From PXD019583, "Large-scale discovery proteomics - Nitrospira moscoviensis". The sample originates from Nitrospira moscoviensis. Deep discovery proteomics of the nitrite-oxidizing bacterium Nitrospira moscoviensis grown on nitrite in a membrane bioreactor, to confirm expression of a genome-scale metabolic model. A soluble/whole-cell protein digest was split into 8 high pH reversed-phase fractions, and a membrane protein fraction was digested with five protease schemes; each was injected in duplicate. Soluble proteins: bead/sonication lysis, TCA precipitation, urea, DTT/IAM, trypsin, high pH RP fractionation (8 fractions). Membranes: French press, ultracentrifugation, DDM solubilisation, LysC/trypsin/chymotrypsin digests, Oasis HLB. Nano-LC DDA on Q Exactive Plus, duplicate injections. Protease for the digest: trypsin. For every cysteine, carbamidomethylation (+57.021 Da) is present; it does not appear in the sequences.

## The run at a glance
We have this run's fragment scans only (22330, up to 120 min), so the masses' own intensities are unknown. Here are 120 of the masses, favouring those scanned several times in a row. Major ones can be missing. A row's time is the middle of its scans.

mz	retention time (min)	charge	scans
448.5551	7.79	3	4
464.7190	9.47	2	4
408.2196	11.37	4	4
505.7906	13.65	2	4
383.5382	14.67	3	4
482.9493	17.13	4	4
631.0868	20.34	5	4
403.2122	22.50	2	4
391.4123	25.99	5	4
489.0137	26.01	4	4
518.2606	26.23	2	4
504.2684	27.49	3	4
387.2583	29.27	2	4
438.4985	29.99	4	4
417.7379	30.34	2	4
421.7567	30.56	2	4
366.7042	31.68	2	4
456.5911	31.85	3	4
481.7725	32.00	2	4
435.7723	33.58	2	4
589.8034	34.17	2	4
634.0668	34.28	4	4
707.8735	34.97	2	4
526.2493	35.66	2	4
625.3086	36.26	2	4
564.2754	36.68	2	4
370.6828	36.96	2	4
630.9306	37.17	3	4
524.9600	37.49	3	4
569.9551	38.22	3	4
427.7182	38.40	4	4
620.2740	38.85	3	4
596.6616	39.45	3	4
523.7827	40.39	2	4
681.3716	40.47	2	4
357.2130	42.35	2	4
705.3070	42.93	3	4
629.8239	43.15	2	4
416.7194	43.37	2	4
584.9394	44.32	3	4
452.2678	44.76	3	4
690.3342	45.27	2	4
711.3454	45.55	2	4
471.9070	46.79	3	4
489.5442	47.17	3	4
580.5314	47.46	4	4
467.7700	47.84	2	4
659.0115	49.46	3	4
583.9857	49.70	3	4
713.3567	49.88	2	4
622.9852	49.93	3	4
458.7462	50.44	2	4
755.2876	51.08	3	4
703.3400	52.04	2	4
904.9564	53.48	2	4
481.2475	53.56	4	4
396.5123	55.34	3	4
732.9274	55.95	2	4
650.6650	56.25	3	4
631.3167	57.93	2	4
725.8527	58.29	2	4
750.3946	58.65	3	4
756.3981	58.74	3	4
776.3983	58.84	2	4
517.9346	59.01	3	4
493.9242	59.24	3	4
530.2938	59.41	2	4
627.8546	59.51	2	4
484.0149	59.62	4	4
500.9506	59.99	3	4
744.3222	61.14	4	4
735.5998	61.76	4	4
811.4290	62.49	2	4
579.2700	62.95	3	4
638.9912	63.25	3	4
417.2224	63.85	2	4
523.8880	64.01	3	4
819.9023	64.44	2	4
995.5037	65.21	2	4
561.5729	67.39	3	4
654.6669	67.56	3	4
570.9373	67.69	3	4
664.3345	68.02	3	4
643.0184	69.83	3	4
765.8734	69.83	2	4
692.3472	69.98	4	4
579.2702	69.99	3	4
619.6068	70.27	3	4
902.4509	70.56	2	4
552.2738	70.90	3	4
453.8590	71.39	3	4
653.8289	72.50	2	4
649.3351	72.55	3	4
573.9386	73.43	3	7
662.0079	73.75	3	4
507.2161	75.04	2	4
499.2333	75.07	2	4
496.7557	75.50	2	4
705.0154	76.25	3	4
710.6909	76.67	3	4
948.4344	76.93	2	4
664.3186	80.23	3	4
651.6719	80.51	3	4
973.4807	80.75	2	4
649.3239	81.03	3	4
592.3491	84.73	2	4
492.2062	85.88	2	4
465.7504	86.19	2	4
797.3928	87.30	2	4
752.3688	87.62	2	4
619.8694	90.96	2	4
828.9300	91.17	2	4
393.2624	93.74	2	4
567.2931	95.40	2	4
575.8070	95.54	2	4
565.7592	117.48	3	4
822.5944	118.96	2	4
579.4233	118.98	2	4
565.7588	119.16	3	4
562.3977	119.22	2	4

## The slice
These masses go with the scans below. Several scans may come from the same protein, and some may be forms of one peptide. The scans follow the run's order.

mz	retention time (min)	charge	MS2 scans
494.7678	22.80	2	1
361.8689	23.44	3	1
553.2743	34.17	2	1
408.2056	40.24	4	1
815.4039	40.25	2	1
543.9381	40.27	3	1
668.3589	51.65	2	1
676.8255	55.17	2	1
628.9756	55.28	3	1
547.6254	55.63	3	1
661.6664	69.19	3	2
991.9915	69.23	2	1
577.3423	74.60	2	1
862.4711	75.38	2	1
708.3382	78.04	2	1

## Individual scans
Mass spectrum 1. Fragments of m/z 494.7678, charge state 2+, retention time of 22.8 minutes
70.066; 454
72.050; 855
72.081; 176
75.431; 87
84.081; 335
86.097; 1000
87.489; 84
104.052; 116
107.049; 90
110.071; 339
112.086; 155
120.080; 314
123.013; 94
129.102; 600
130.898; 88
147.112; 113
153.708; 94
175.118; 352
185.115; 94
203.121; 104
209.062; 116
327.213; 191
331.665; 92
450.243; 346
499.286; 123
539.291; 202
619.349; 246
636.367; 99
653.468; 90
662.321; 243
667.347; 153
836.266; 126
Matches:
1. LGRPDAGFR 0.99
Protein: Dihydrofolate synthase/folylpolyglutamate synthase (folC, A0A0K2GAG2)
Annotation:
* 70.066 = Imm-P
* 86.097 = Imm-L/I
* 112.086 = Imm-R-NH3
* 120.080 = Imm-F
* 175.118 = y1
* 327.213 = b3
* 331.665 = y6^2+
* 450.243 = y4
* 539.291 = b5
* 662.321 = y6
* 667.347 = b7

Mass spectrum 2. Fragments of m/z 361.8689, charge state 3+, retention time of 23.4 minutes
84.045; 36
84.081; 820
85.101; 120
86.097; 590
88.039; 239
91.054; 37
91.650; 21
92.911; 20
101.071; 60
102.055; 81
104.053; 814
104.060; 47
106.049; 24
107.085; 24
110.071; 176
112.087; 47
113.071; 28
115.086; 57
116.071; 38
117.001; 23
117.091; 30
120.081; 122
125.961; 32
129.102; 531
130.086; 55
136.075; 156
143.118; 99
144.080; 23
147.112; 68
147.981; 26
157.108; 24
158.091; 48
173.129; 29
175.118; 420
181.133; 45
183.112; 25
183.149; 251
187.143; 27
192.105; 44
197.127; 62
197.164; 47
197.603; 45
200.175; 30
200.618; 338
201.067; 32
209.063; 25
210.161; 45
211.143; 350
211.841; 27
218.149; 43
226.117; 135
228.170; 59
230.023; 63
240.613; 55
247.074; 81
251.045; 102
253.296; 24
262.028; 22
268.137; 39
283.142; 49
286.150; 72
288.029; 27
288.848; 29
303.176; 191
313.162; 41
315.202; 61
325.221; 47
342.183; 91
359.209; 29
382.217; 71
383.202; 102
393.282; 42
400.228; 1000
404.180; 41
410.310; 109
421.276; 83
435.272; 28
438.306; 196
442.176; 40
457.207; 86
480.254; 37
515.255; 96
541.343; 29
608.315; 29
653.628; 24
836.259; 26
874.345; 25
Matches:
1. KVPLMDPQR 0.99
Protein: Pup deamidase/depupylase (dop, A0A0K2GGI6)
Annotation:
* 84.045 = Imm-Q-NH3
* 84.081 = Imm-K-NH3
* 86.097 = Imm-L/I
* 88.039 = Imm-D
* 101.071 = Imm-Q
* 104.053 = Imm-M
* 112.087 = Imm-R-NH3
* 157.108 = y1-H2O
* 158.091 = y1-NH3
* 175.118 = y1
* 192.105 = y3-NH3^2+
* 197.127 = VP internal
* 200.175 = a2
* 200.618 = y3^2+
* 210.161 = b2-H2O
* 211.143 = b2-NH3
* 226.117 = PQ internal
* 228.170 = b2
* 247.074 = MD internal
* 286.150 = y2-NH3
* 303.176 = y2
* 325.221 = b3
* 342.183 = PLM internal
* 382.217 = y3-H2O
* 383.202 = y3-NH3
* 400.228 = y3
* 410.310 = a4
* 421.276 = b4-NH3
* 438.306 = b4
* 457.207 = PLMD internal
* 515.255 = y4

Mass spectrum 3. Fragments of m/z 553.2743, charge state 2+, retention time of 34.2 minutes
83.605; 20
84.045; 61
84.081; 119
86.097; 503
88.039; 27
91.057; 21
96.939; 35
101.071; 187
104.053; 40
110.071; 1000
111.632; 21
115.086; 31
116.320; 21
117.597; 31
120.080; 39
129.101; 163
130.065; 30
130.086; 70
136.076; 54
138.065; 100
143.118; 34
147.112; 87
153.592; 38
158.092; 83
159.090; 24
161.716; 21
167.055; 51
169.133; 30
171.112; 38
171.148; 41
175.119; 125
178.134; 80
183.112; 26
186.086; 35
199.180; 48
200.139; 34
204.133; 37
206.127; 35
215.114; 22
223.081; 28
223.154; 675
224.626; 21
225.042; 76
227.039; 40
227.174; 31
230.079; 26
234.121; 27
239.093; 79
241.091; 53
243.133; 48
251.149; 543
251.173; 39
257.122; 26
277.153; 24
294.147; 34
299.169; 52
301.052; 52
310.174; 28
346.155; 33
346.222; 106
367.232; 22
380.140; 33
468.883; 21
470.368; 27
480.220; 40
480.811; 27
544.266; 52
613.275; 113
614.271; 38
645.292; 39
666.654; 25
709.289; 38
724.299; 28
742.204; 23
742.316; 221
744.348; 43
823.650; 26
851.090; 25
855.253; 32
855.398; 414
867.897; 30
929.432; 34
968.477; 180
Matches:
1. HLIESYMGR 0.99
Protein: Pup deamidase/depupylase (dop, A0A0K2GGI6)
Annotation:
* 84.045 = Imm-E-H2O
* 86.097 = Imm-L/I
* 104.053 = Imm-M
* 110.071 = Imm-H
* 136.076 = Imm-Y
* 158.092 = y1-NH3
* 175.119 = y1
* 199.180 = LI-CO internal
* 215.114 = y2-NH3
* 223.154 = a2
* 227.174 = LI internal
* 243.133 = IE internal
* 251.149 = b2
* 346.155 = y3-NH3
* 346.222 = b3-H2O
* 544.266 = precursor-H2O^2+
* 613.275 = y5
* 724.299 = y6-H2O
* 742.316 = y6
* 855.398 = y7
* 968.477 = y8

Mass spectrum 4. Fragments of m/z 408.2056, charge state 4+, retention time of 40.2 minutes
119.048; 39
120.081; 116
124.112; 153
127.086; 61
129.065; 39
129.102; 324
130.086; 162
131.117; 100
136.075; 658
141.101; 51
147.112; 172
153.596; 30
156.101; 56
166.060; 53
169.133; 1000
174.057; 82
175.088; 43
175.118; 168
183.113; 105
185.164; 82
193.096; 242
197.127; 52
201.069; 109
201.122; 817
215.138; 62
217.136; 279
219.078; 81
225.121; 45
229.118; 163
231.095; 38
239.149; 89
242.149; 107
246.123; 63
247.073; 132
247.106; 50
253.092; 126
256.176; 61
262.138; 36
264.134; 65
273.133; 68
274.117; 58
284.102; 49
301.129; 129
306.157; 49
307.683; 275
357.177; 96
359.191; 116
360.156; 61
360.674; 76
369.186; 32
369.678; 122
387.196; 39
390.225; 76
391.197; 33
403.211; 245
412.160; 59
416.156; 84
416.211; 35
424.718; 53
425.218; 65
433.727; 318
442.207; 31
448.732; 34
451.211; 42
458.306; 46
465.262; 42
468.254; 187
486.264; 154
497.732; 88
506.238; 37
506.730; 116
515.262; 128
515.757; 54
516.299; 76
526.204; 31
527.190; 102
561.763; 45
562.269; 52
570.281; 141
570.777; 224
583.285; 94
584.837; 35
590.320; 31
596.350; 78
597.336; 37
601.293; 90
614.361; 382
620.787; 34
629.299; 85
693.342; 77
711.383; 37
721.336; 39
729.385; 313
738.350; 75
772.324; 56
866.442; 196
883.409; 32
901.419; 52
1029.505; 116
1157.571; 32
Matches:
1. LMDLQYHDVRPDK 0.99
Protein: Pup deamidase/depupylase (dop, A0A0K2GGI6)
Annotation:
* 129.102 = y1-H2O
* 130.086 = y1-NH3
* 136.075 = Imm-Y
* 147.112 = y1
* 217.136 = a2
* 262.138 = y2
* 307.683 = y5^2+
* 357.177 = DLQ internal
* 359.191 = y3
* 360.156 = b3
* 369.186 = RPD internal
* 416.156 = YHD internal
* 424.718 = y7-H2O^2+
* 425.218 = y7-NH3^2+
* 433.727 = y7^2+
* 442.207 = b7-H2O^2+
* 451.211 = b7^2+
* 468.254 = DVRP internal
* 506.238 = y12^3+
* 515.262 = y8^2+
* 570.281 = y9-H2O^2+
* 570.777 = y9-NH3^2+
* 583.285 = b5-H2O
* 596.350 = y5-H2O
* 597.336 = y5-NH3
* 601.293 = b5
* 614.361 = y5
* 693.342 = y11^2+
* 711.383 = y6-H2O
* 729.385 = y6
* 866.442 = y7
* 883.409 = b7-H2O
* 901.419 = b7
* 1029.505 = y8
* 1157.571 = y9

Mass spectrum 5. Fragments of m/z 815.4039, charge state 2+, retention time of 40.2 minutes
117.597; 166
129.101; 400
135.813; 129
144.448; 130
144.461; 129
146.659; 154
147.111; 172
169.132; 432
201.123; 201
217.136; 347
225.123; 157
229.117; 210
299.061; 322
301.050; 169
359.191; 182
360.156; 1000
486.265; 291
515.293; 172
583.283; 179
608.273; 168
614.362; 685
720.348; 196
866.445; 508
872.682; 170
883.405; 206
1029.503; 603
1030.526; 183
Same neutral mass as scan 4, at another charge and at about the same time. Shared peaks include scan 4's b3, y1, y3, y5, y7 and y8.
Matches:
1. LMDLQYHDVRPDK 0.99
Protein: Pup deamidase/depupylase (dop, A0A0K2GGI6)
Annotation:
* 129.101 = y1-H2O
* 147.111 = y1
* 201.123 = DL-CO internal
* 217.136 = a2
* 229.117 = DL internal
* 359.191 = y3
* 360.156 = b3
* 515.293 = y4
* 583.283 = b5-H2O
* 614.362 = y5
* 866.445 = y7
* 883.405 = b7-H2O
* 1029.503 = y8

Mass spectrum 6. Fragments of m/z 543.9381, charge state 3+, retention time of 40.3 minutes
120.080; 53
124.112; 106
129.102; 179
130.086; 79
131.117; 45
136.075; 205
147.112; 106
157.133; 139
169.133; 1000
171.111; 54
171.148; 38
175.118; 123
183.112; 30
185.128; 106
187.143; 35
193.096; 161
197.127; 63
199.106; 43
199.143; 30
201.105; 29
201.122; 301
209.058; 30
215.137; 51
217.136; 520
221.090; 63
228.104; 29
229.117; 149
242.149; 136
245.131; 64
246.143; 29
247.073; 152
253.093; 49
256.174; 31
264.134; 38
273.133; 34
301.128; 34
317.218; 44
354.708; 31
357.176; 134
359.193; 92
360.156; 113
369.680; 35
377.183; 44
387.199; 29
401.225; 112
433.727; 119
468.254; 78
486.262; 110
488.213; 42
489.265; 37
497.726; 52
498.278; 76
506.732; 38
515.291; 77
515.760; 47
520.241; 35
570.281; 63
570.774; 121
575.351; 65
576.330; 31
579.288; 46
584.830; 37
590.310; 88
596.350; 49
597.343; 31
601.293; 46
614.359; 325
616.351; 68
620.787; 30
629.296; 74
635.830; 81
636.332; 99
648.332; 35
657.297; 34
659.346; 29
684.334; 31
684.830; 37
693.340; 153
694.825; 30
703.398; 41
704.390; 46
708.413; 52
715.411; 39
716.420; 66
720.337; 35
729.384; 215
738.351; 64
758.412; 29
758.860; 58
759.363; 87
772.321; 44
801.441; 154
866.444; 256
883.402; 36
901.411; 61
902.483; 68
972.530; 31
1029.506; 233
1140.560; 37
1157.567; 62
Same neutral mass as scan 5, in a different charge state and at about the same time. Shared peaks include scan 5's b3, y1, y3, y4, y5, y7 and y8.
Matches:
1. LMDLQYHDVRPDK 0.99
Protein: Pup deamidase/depupylase (dop, A0A0K2GGI6)
Annotation:
* 129.102 = y1-H2O
* 130.086 = y1-NH3
* 136.075 = Imm-Y
* 147.112 = y1
* 217.136 = a2
* 245.131 = b2
* 357.176 = DLQ internal
* 359.193 = y3
* 360.156 = b3
* 433.727 = y7^2+
* 468.254 = DVRP internal
* 488.213 = MDLQ internal
* 515.291 = y4
* 520.241 = DLQY internal
* 570.281 = y9-H2O^2+
* 570.774 = y9-NH3^2+
* 579.288 = y9^2+
* 596.350 = y5-H2O
* 601.293 = b5
* 614.359 = y5
* 635.830 = y10^2+
* 636.332 = y10^2+ isotope
* 684.334 = y11-H2O^2+
* 684.830 = b11^2+
* 693.340 = y11^2+
* 729.384 = y6
* 758.860 = y12^2+
* 759.363 = y12^2+ isotope
* 866.444 = y7
* 883.402 = b7-H2O
* 901.411 = b7
* 1029.506 = y8
* 1157.567 = y9

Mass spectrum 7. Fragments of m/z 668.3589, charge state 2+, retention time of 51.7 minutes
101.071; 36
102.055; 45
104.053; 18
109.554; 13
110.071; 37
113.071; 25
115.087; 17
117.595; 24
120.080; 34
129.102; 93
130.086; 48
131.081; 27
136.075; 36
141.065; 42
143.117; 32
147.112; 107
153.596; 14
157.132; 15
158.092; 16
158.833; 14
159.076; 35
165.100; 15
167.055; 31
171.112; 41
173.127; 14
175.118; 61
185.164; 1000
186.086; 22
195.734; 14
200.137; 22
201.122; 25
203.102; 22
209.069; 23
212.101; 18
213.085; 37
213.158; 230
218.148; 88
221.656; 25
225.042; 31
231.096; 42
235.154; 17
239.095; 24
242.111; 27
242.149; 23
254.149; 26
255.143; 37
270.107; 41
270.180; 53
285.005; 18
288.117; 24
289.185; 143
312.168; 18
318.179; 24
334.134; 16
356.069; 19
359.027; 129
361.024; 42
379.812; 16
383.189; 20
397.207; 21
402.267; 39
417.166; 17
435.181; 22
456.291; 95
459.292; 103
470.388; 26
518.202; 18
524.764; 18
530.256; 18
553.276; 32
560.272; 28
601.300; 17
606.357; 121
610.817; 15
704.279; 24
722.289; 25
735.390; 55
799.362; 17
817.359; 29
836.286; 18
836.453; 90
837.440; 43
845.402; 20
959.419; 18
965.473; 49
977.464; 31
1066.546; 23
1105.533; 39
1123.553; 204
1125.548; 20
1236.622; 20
Matches:
1. VIGTETEFGIAAK 0.99
Protein: Pup deamidase/depupylase (dop, A0A0K2GGI6)
Annotation:
* 102.055 = Imm-E
* 120.080 = Imm-F
* 129.102 = y1-H2O
* 130.086 = y1-NH3
* 131.081 = GT-CO internal
* 141.065 = GT-H2O internal
* 143.117 = IG-CO internal
* 147.112 = y1
* 159.076 = GT internal
* 171.112 = IG internal
* 185.164 = a2
* 200.137 = y2-H2O
* 201.122 = y2-NH3
* 203.102 = TE-CO internal
* 213.085 = TE-H2O internal
* 213.158 = b2
* 218.148 = y2
* 231.096 = TE internal
* 242.149 = GIA internal
* 270.107 = GTE-H2O internal
* 270.180 = b3
* 288.117 = GTE internal
* 289.185 = y3
* 318.179 = FGI internal
* 402.267 = y4
* 435.181 = TEFG internal
* 459.292 = y5
* 524.764 = y10-H2O^2+
* 553.276 = y11-H2O^2+
* 606.357 = y6
* 735.390 = y7
* 836.453 = y8
* 1066.546 = y10
* 1105.533 = y11-H2O
* 1123.553 = y11

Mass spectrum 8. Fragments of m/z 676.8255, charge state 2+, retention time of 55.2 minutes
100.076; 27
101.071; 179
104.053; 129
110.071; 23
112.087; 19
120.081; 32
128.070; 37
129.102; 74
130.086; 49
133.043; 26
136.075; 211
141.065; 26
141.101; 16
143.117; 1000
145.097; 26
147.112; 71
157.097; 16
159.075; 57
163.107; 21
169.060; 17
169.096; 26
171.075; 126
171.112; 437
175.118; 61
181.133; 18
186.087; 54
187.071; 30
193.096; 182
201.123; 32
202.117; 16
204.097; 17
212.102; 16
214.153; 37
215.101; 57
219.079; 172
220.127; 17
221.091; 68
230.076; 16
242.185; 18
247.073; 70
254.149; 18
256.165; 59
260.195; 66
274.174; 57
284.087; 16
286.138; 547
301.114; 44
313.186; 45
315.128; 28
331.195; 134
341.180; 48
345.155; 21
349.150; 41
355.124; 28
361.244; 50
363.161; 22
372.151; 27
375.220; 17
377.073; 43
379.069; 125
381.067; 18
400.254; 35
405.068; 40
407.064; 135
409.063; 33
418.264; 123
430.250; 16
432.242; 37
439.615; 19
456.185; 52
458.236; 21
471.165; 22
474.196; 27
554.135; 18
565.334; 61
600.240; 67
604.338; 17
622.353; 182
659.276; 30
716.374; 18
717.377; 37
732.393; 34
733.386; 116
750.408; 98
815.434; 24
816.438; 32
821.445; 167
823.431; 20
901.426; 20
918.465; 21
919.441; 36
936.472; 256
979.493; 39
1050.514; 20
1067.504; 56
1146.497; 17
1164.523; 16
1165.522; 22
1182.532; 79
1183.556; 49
Matches:
1. AVDMN[Deamidated]AQGFGTLK 0.99
Protein: Putative nitrite oxidoreductase, membrane subunit (NITMOv2_0740, A0A0K2G877)
Annotation:
* 101.071 = Imm-Q
* 104.053 = Imm-M
* 120.081 = Imm-F
* 129.102 = y1-H2O
* 130.086 = y1-NH3
* 141.065 = GT-H2O internal
* 143.117 = a2
* 147.112 = y1
* 159.075 = GT internal
* 171.112 = b2
* 186.087 = QG internal
* 187.071 = N[Deamidated]A internal
* 215.101 = VD internal
* 219.079 = DM-CO internal
* 242.185 = y2-H2O
* 247.073 = DM internal
* 260.195 = y2
* 286.138 = b3
* 315.128 = N[Deamidated]AQ internal
* 361.244 = y3
* 363.161 = GFGT internal
* 372.151 = N[Deamidated]AQG internal
* 400.254 = y4-H2O
* 418.264 = y4
* 565.334 = y5
* 604.338 = y6-H2O
* 622.353 = y6
* 732.393 = y7-H2O
* 733.386 = y7-NH3
* 750.408 = y7
* 821.445 = y8
* 918.465 = y9-H2O
* 919.441 = y9-NH3
* 936.472 = y9
* 1067.504 = y10
* 1164.523 = y11-H2O
* 1165.522 = y11-NH3
* 1182.532 = y11

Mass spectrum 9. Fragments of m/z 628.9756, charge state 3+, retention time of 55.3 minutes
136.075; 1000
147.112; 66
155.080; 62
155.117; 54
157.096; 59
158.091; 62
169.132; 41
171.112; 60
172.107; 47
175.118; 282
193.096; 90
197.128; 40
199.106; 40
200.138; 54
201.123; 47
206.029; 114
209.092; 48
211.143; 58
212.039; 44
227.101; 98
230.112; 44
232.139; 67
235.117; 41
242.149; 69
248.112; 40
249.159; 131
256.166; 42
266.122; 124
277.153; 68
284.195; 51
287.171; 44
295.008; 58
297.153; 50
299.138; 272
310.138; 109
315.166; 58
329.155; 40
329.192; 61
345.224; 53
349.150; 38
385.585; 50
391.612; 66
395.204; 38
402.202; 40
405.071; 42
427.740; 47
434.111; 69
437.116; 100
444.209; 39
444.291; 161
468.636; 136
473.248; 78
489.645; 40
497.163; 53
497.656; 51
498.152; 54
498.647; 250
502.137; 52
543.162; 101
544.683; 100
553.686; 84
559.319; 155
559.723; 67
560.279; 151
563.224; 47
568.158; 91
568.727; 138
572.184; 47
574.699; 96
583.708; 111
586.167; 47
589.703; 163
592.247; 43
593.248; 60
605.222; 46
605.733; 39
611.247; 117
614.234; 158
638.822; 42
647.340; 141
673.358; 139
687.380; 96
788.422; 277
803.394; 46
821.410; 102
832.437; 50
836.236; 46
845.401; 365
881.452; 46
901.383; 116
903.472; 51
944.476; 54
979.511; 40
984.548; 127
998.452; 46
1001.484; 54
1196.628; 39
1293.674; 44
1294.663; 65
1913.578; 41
Matches:
1. YYGAHPPDPVTQDVLGR 0.99
Protein: Pup deamidase/depupylase (dop, A0A0K2GGI6)
Annotation:
* 136.075 = Imm-Y
* 158.091 = y1-NH3
* 175.118 = y1
* 232.139 = y2
* 266.122 = GAH internal
* 299.138 = a2
* 310.138 = PPD internal
* 345.224 = y3
* 444.209 = VTQD internal
* 444.291 = y4
* 559.319 = y5
* 592.247 = b5
* 638.822 = y12-NH3^2+
* 647.340 = y12^2+
* 687.380 = y6
* 788.422 = y7
* 901.383 = b8
* 984.548 = y9
* 998.452 = b9
* 1196.628 = y11
* 1293.674 = y12

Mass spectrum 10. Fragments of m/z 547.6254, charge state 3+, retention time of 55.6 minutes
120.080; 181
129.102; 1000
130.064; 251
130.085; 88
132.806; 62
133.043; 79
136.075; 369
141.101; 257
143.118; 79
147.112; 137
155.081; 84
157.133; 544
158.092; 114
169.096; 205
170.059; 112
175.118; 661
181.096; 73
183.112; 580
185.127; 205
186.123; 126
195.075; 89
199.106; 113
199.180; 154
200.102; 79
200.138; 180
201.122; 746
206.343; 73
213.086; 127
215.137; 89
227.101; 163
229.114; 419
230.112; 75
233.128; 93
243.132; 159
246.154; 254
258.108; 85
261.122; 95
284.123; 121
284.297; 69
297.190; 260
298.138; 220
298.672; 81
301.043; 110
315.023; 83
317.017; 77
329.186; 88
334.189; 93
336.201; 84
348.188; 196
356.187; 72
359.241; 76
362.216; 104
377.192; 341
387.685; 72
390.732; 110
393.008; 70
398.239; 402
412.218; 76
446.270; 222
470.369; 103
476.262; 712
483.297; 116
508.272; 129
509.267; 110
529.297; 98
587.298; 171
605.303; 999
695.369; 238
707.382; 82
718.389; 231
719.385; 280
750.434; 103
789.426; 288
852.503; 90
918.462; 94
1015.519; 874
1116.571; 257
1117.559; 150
Matches:
1. LDPAKTPEAIEVMAR 0.99
Protein: HEAT repeat domain-containing protein (NITMOv2_2409, A0A0K2GD76)
Annotation:
* 158.092 = y1-NH3
* 175.118 = y1
* 201.122 = a2
* 229.114 = b2
* 246.154 = y2
* 284.123 = DPA internal
* 297.190 = PAK internal
* 298.138 = PEA internal
* 377.192 = y3
* 398.239 = PAKT internal
* 412.218 = DPAK internal
* 476.262 = y4
* 587.298 = y5-H2O
* 605.303 = y5
* 718.389 = y6
* 789.426 = y7
* 918.462 = y8
* 1015.519 = y9
* 1116.571 = y10

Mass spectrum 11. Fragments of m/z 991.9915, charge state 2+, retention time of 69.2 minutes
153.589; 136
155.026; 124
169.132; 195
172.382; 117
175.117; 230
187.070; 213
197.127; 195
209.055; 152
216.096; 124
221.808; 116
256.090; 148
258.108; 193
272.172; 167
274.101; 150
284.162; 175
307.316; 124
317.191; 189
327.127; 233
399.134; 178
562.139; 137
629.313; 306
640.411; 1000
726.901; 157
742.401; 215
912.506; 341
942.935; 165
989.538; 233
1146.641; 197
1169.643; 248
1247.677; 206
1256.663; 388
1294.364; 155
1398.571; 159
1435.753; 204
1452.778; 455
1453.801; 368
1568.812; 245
Matches:
1. DASAADPVSGSIAVIGHYPR 0.99
Protein: Pup deamidase/depupylase (dop, A0A0K2GGI6)
Annotation:
* 169.132 = PV-CO internal
* 175.117 = y1
* 187.070 = b2
* 197.127 = PV internal
* 256.090 = b3-H2O
* 258.108 = AAD internal
* 272.172 = y2
* 274.101 = b3
* 327.127 = b4-H2O
* 629.313 = y5
* 726.901 = y14^2+
* 742.401 = y6
* 912.506 = y8
* 1169.643 = y11
* 1256.663 = y12
* 1435.753 = y14-NH3
* 1452.778 = y14
Likely also present: AGSQSDSTTGVFSDPILAAR/2 at m/z 990.48, with b3 216.096, y3 317.191, y6 640.411, y9 989.538

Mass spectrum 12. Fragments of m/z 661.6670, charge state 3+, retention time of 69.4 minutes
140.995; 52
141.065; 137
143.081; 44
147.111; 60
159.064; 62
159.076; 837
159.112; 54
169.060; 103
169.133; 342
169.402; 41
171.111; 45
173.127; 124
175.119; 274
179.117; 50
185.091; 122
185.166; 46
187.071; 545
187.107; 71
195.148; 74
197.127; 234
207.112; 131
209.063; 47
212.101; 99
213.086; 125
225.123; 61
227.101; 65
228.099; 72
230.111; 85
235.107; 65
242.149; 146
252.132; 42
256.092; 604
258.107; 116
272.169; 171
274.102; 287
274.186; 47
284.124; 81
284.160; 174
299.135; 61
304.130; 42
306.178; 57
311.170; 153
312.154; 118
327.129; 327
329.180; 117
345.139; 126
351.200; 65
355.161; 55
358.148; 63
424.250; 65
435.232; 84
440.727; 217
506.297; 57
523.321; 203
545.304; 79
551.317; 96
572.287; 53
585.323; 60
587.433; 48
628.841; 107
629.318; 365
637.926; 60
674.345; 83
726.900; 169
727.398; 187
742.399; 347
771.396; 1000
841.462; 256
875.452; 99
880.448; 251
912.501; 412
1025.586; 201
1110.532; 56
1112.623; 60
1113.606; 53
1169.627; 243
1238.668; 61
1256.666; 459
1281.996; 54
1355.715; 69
The same neutral mass as scan 11, at another charge and at about the same time. The peaks in common include that scan's y1, y2, y5, y6, y8, y11, y12 and y14^2+.
Matches:
1. DASAADPVSGSIAVIGHYPR 0.99
Protein: Pup deamidase/depupylase (dop, A0A0K2GGI6)
Annotation:
* 143.081 = AA internal
* 159.076 = a2
* 159.112 = VS-CO internal
* 169.060 = b2-H2O
* 169.133 = PV-CO internal
* 171.111 = AV internal
* 175.119 = y1
* 185.091 = DP-CO internal
* 187.071 = b2
* 187.107 = VS internal
* 197.127 = PV internal
* 212.101 = ASA-H2O internal
* 213.086 = DP internal
* 230.111 = ASA internal
* 256.092 = b3-H2O
* 258.107 = AAD internal
* 272.169 = y2
* 274.102 = b3
* 284.124 = ADP internal
* 284.160 = PVS internal
* 312.154 = DPV internal
* 327.129 = b4-H2O
* 329.180 = GSIA internal
* 345.139 = b4
* 355.161 = AADP internal
* 358.148 = GHY internal
* 435.232 = y3
* 572.287 = y4
* 585.323 = y11^2+
* 628.841 = y12^2+
* 629.318 = y5
* 726.900 = y14^2+
* 727.398 = y14^2+ isotope
* 742.399 = y6
* 841.462 = y7
* 912.501 = y8
* 1025.586 = y9
* 1112.623 = y10
* 1169.627 = y11
* 1238.668 = y12-H2O
* 1256.666 = y12

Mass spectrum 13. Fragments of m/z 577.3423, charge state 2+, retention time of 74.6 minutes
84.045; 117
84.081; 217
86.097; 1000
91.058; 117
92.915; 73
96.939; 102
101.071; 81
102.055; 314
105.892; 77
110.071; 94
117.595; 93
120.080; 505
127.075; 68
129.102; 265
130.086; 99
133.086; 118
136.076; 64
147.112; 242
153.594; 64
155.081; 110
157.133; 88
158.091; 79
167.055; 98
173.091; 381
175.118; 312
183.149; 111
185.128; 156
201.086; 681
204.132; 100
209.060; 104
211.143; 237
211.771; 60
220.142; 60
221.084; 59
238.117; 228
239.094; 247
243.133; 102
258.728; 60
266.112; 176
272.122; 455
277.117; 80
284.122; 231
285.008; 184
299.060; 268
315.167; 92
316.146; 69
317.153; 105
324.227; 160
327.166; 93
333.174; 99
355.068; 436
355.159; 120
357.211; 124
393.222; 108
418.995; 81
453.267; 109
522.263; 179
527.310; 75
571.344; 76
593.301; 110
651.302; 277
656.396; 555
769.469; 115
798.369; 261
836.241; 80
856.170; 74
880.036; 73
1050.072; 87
Matches:
1. AEALLPLLEGK 0.99
Protein: HEAT repeat domain-containing protein (NITMOv2_2409, A0A0K2GD76)
Annotation:
* 84.045 = Imm-E-H2O
* 84.081 = Imm-K-NH3
* 86.097 = Imm-L/I
* 102.055 = Imm-E
* 129.102 = y1-H2O
* 130.086 = y1-NH3
* 147.112 = y1
* 173.091 = a2
* 201.086 = b2
* 204.132 = y2
* 272.122 = b3
* 315.167 = y3-H2O
* 316.146 = y3-NH3
* 324.227 = LLP internal
* 333.174 = y3
* 453.267 = PLLE internal
* 656.396 = y6
* 769.469 = y7

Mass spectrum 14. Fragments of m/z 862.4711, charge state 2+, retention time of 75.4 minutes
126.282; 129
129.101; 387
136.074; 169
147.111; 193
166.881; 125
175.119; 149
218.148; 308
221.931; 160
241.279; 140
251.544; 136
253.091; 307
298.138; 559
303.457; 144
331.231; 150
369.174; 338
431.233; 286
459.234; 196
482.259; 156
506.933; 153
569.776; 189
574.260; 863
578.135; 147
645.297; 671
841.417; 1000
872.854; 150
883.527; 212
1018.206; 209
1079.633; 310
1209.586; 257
Matches:
1. [Gln->pyro-Glu]-QPIHDAPVPAEALALAK 0.99
Protein: Dihydrofolate synthase/folylpolyglutamate synthase (folC, A0A0K2GAG2)
Annotation:
* 129.101 = y1-H2O
* 147.111 = y1
* 218.148 = y2
* 253.091 = HD internal
* 298.138 = PAE internal
* 331.231 = y3
* 369.174 = PAEA internal
* 459.234 = b4
* 482.259 = PAEAL internal
* 569.776 = b11^2+
* 574.260 = b5
* 645.297 = b6
* 841.417 = b8
* 883.527 = y9
* 1079.633 = y11
* 1209.586 = b12

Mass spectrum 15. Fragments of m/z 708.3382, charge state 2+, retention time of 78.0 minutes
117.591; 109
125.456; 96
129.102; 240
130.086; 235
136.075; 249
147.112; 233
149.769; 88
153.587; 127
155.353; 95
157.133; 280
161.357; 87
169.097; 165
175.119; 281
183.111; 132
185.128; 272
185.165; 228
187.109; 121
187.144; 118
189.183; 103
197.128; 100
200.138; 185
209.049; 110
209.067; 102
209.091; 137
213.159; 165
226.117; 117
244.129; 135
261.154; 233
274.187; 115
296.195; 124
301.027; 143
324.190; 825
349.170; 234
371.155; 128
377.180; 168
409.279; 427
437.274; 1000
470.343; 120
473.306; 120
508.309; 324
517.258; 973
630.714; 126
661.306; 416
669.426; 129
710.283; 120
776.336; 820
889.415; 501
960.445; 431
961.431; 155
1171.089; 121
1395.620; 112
Matches: no reliable match

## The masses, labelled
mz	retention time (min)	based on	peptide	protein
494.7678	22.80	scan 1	LGRPDAGFR	folC
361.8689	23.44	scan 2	KVPLMDPQR	dop
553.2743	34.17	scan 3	HLIESYMGR	dop
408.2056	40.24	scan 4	LMDLQYHDVRPDK	dop
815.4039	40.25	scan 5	LMDLQYHDVRPDK	dop
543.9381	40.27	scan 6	LMDLQYHDVRPDK	dop
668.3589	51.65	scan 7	VIGTETEFGIAAK	dop
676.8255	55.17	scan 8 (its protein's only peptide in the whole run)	AVDMN[Deamidated]AQGFGTLK	Putative nitrite oxidoreductase, membrane subunit (A0A0K2G877) (rests on one peptide)
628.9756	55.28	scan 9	YYGAHPPDPVTQDVLGR	dop
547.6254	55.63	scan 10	LDPAKTPEAIEVMAR	HEAT repeat domain-containing protein (A0A0K2GD76)
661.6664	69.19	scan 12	DASAADPVSGSIAVIGHYPR	dop
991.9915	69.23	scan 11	DASAADPVSGSIAVIGHYPR	dop
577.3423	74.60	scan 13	AEALLPLLEGK	HEAT repeat domain-containing protein (A0A0K2GD76)
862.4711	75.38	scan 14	[Gln->pyro-Glu]-QPIHDAPVPAEALALAK	folC
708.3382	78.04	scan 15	unassigned	-

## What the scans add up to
- Scans 1 and 14: 2 peptides of Dihydrofolate synthase/folylpolyglutamate synthase (folC, A0A0K2GAG2). These scans cover residues 34-42 and 382-398 of its 433 residues.
- Scans 2, 3, 4, 5, 6, 7, 9, 11 and 12: 6 peptides of Pup deamidase/depupylase (dop, A0A0K2GGI6). These scans cover residues 13-45, 326-342, 368-376, 388-400 and 467-475 of its 500 residues.
- Scans 10 and 13: 2 peptides of HEAT repeat domain-containing protein (NITMOv2_2409, A0A0K2GD76). These scans cover residues 69-79 and 154-168 of its 264 residues.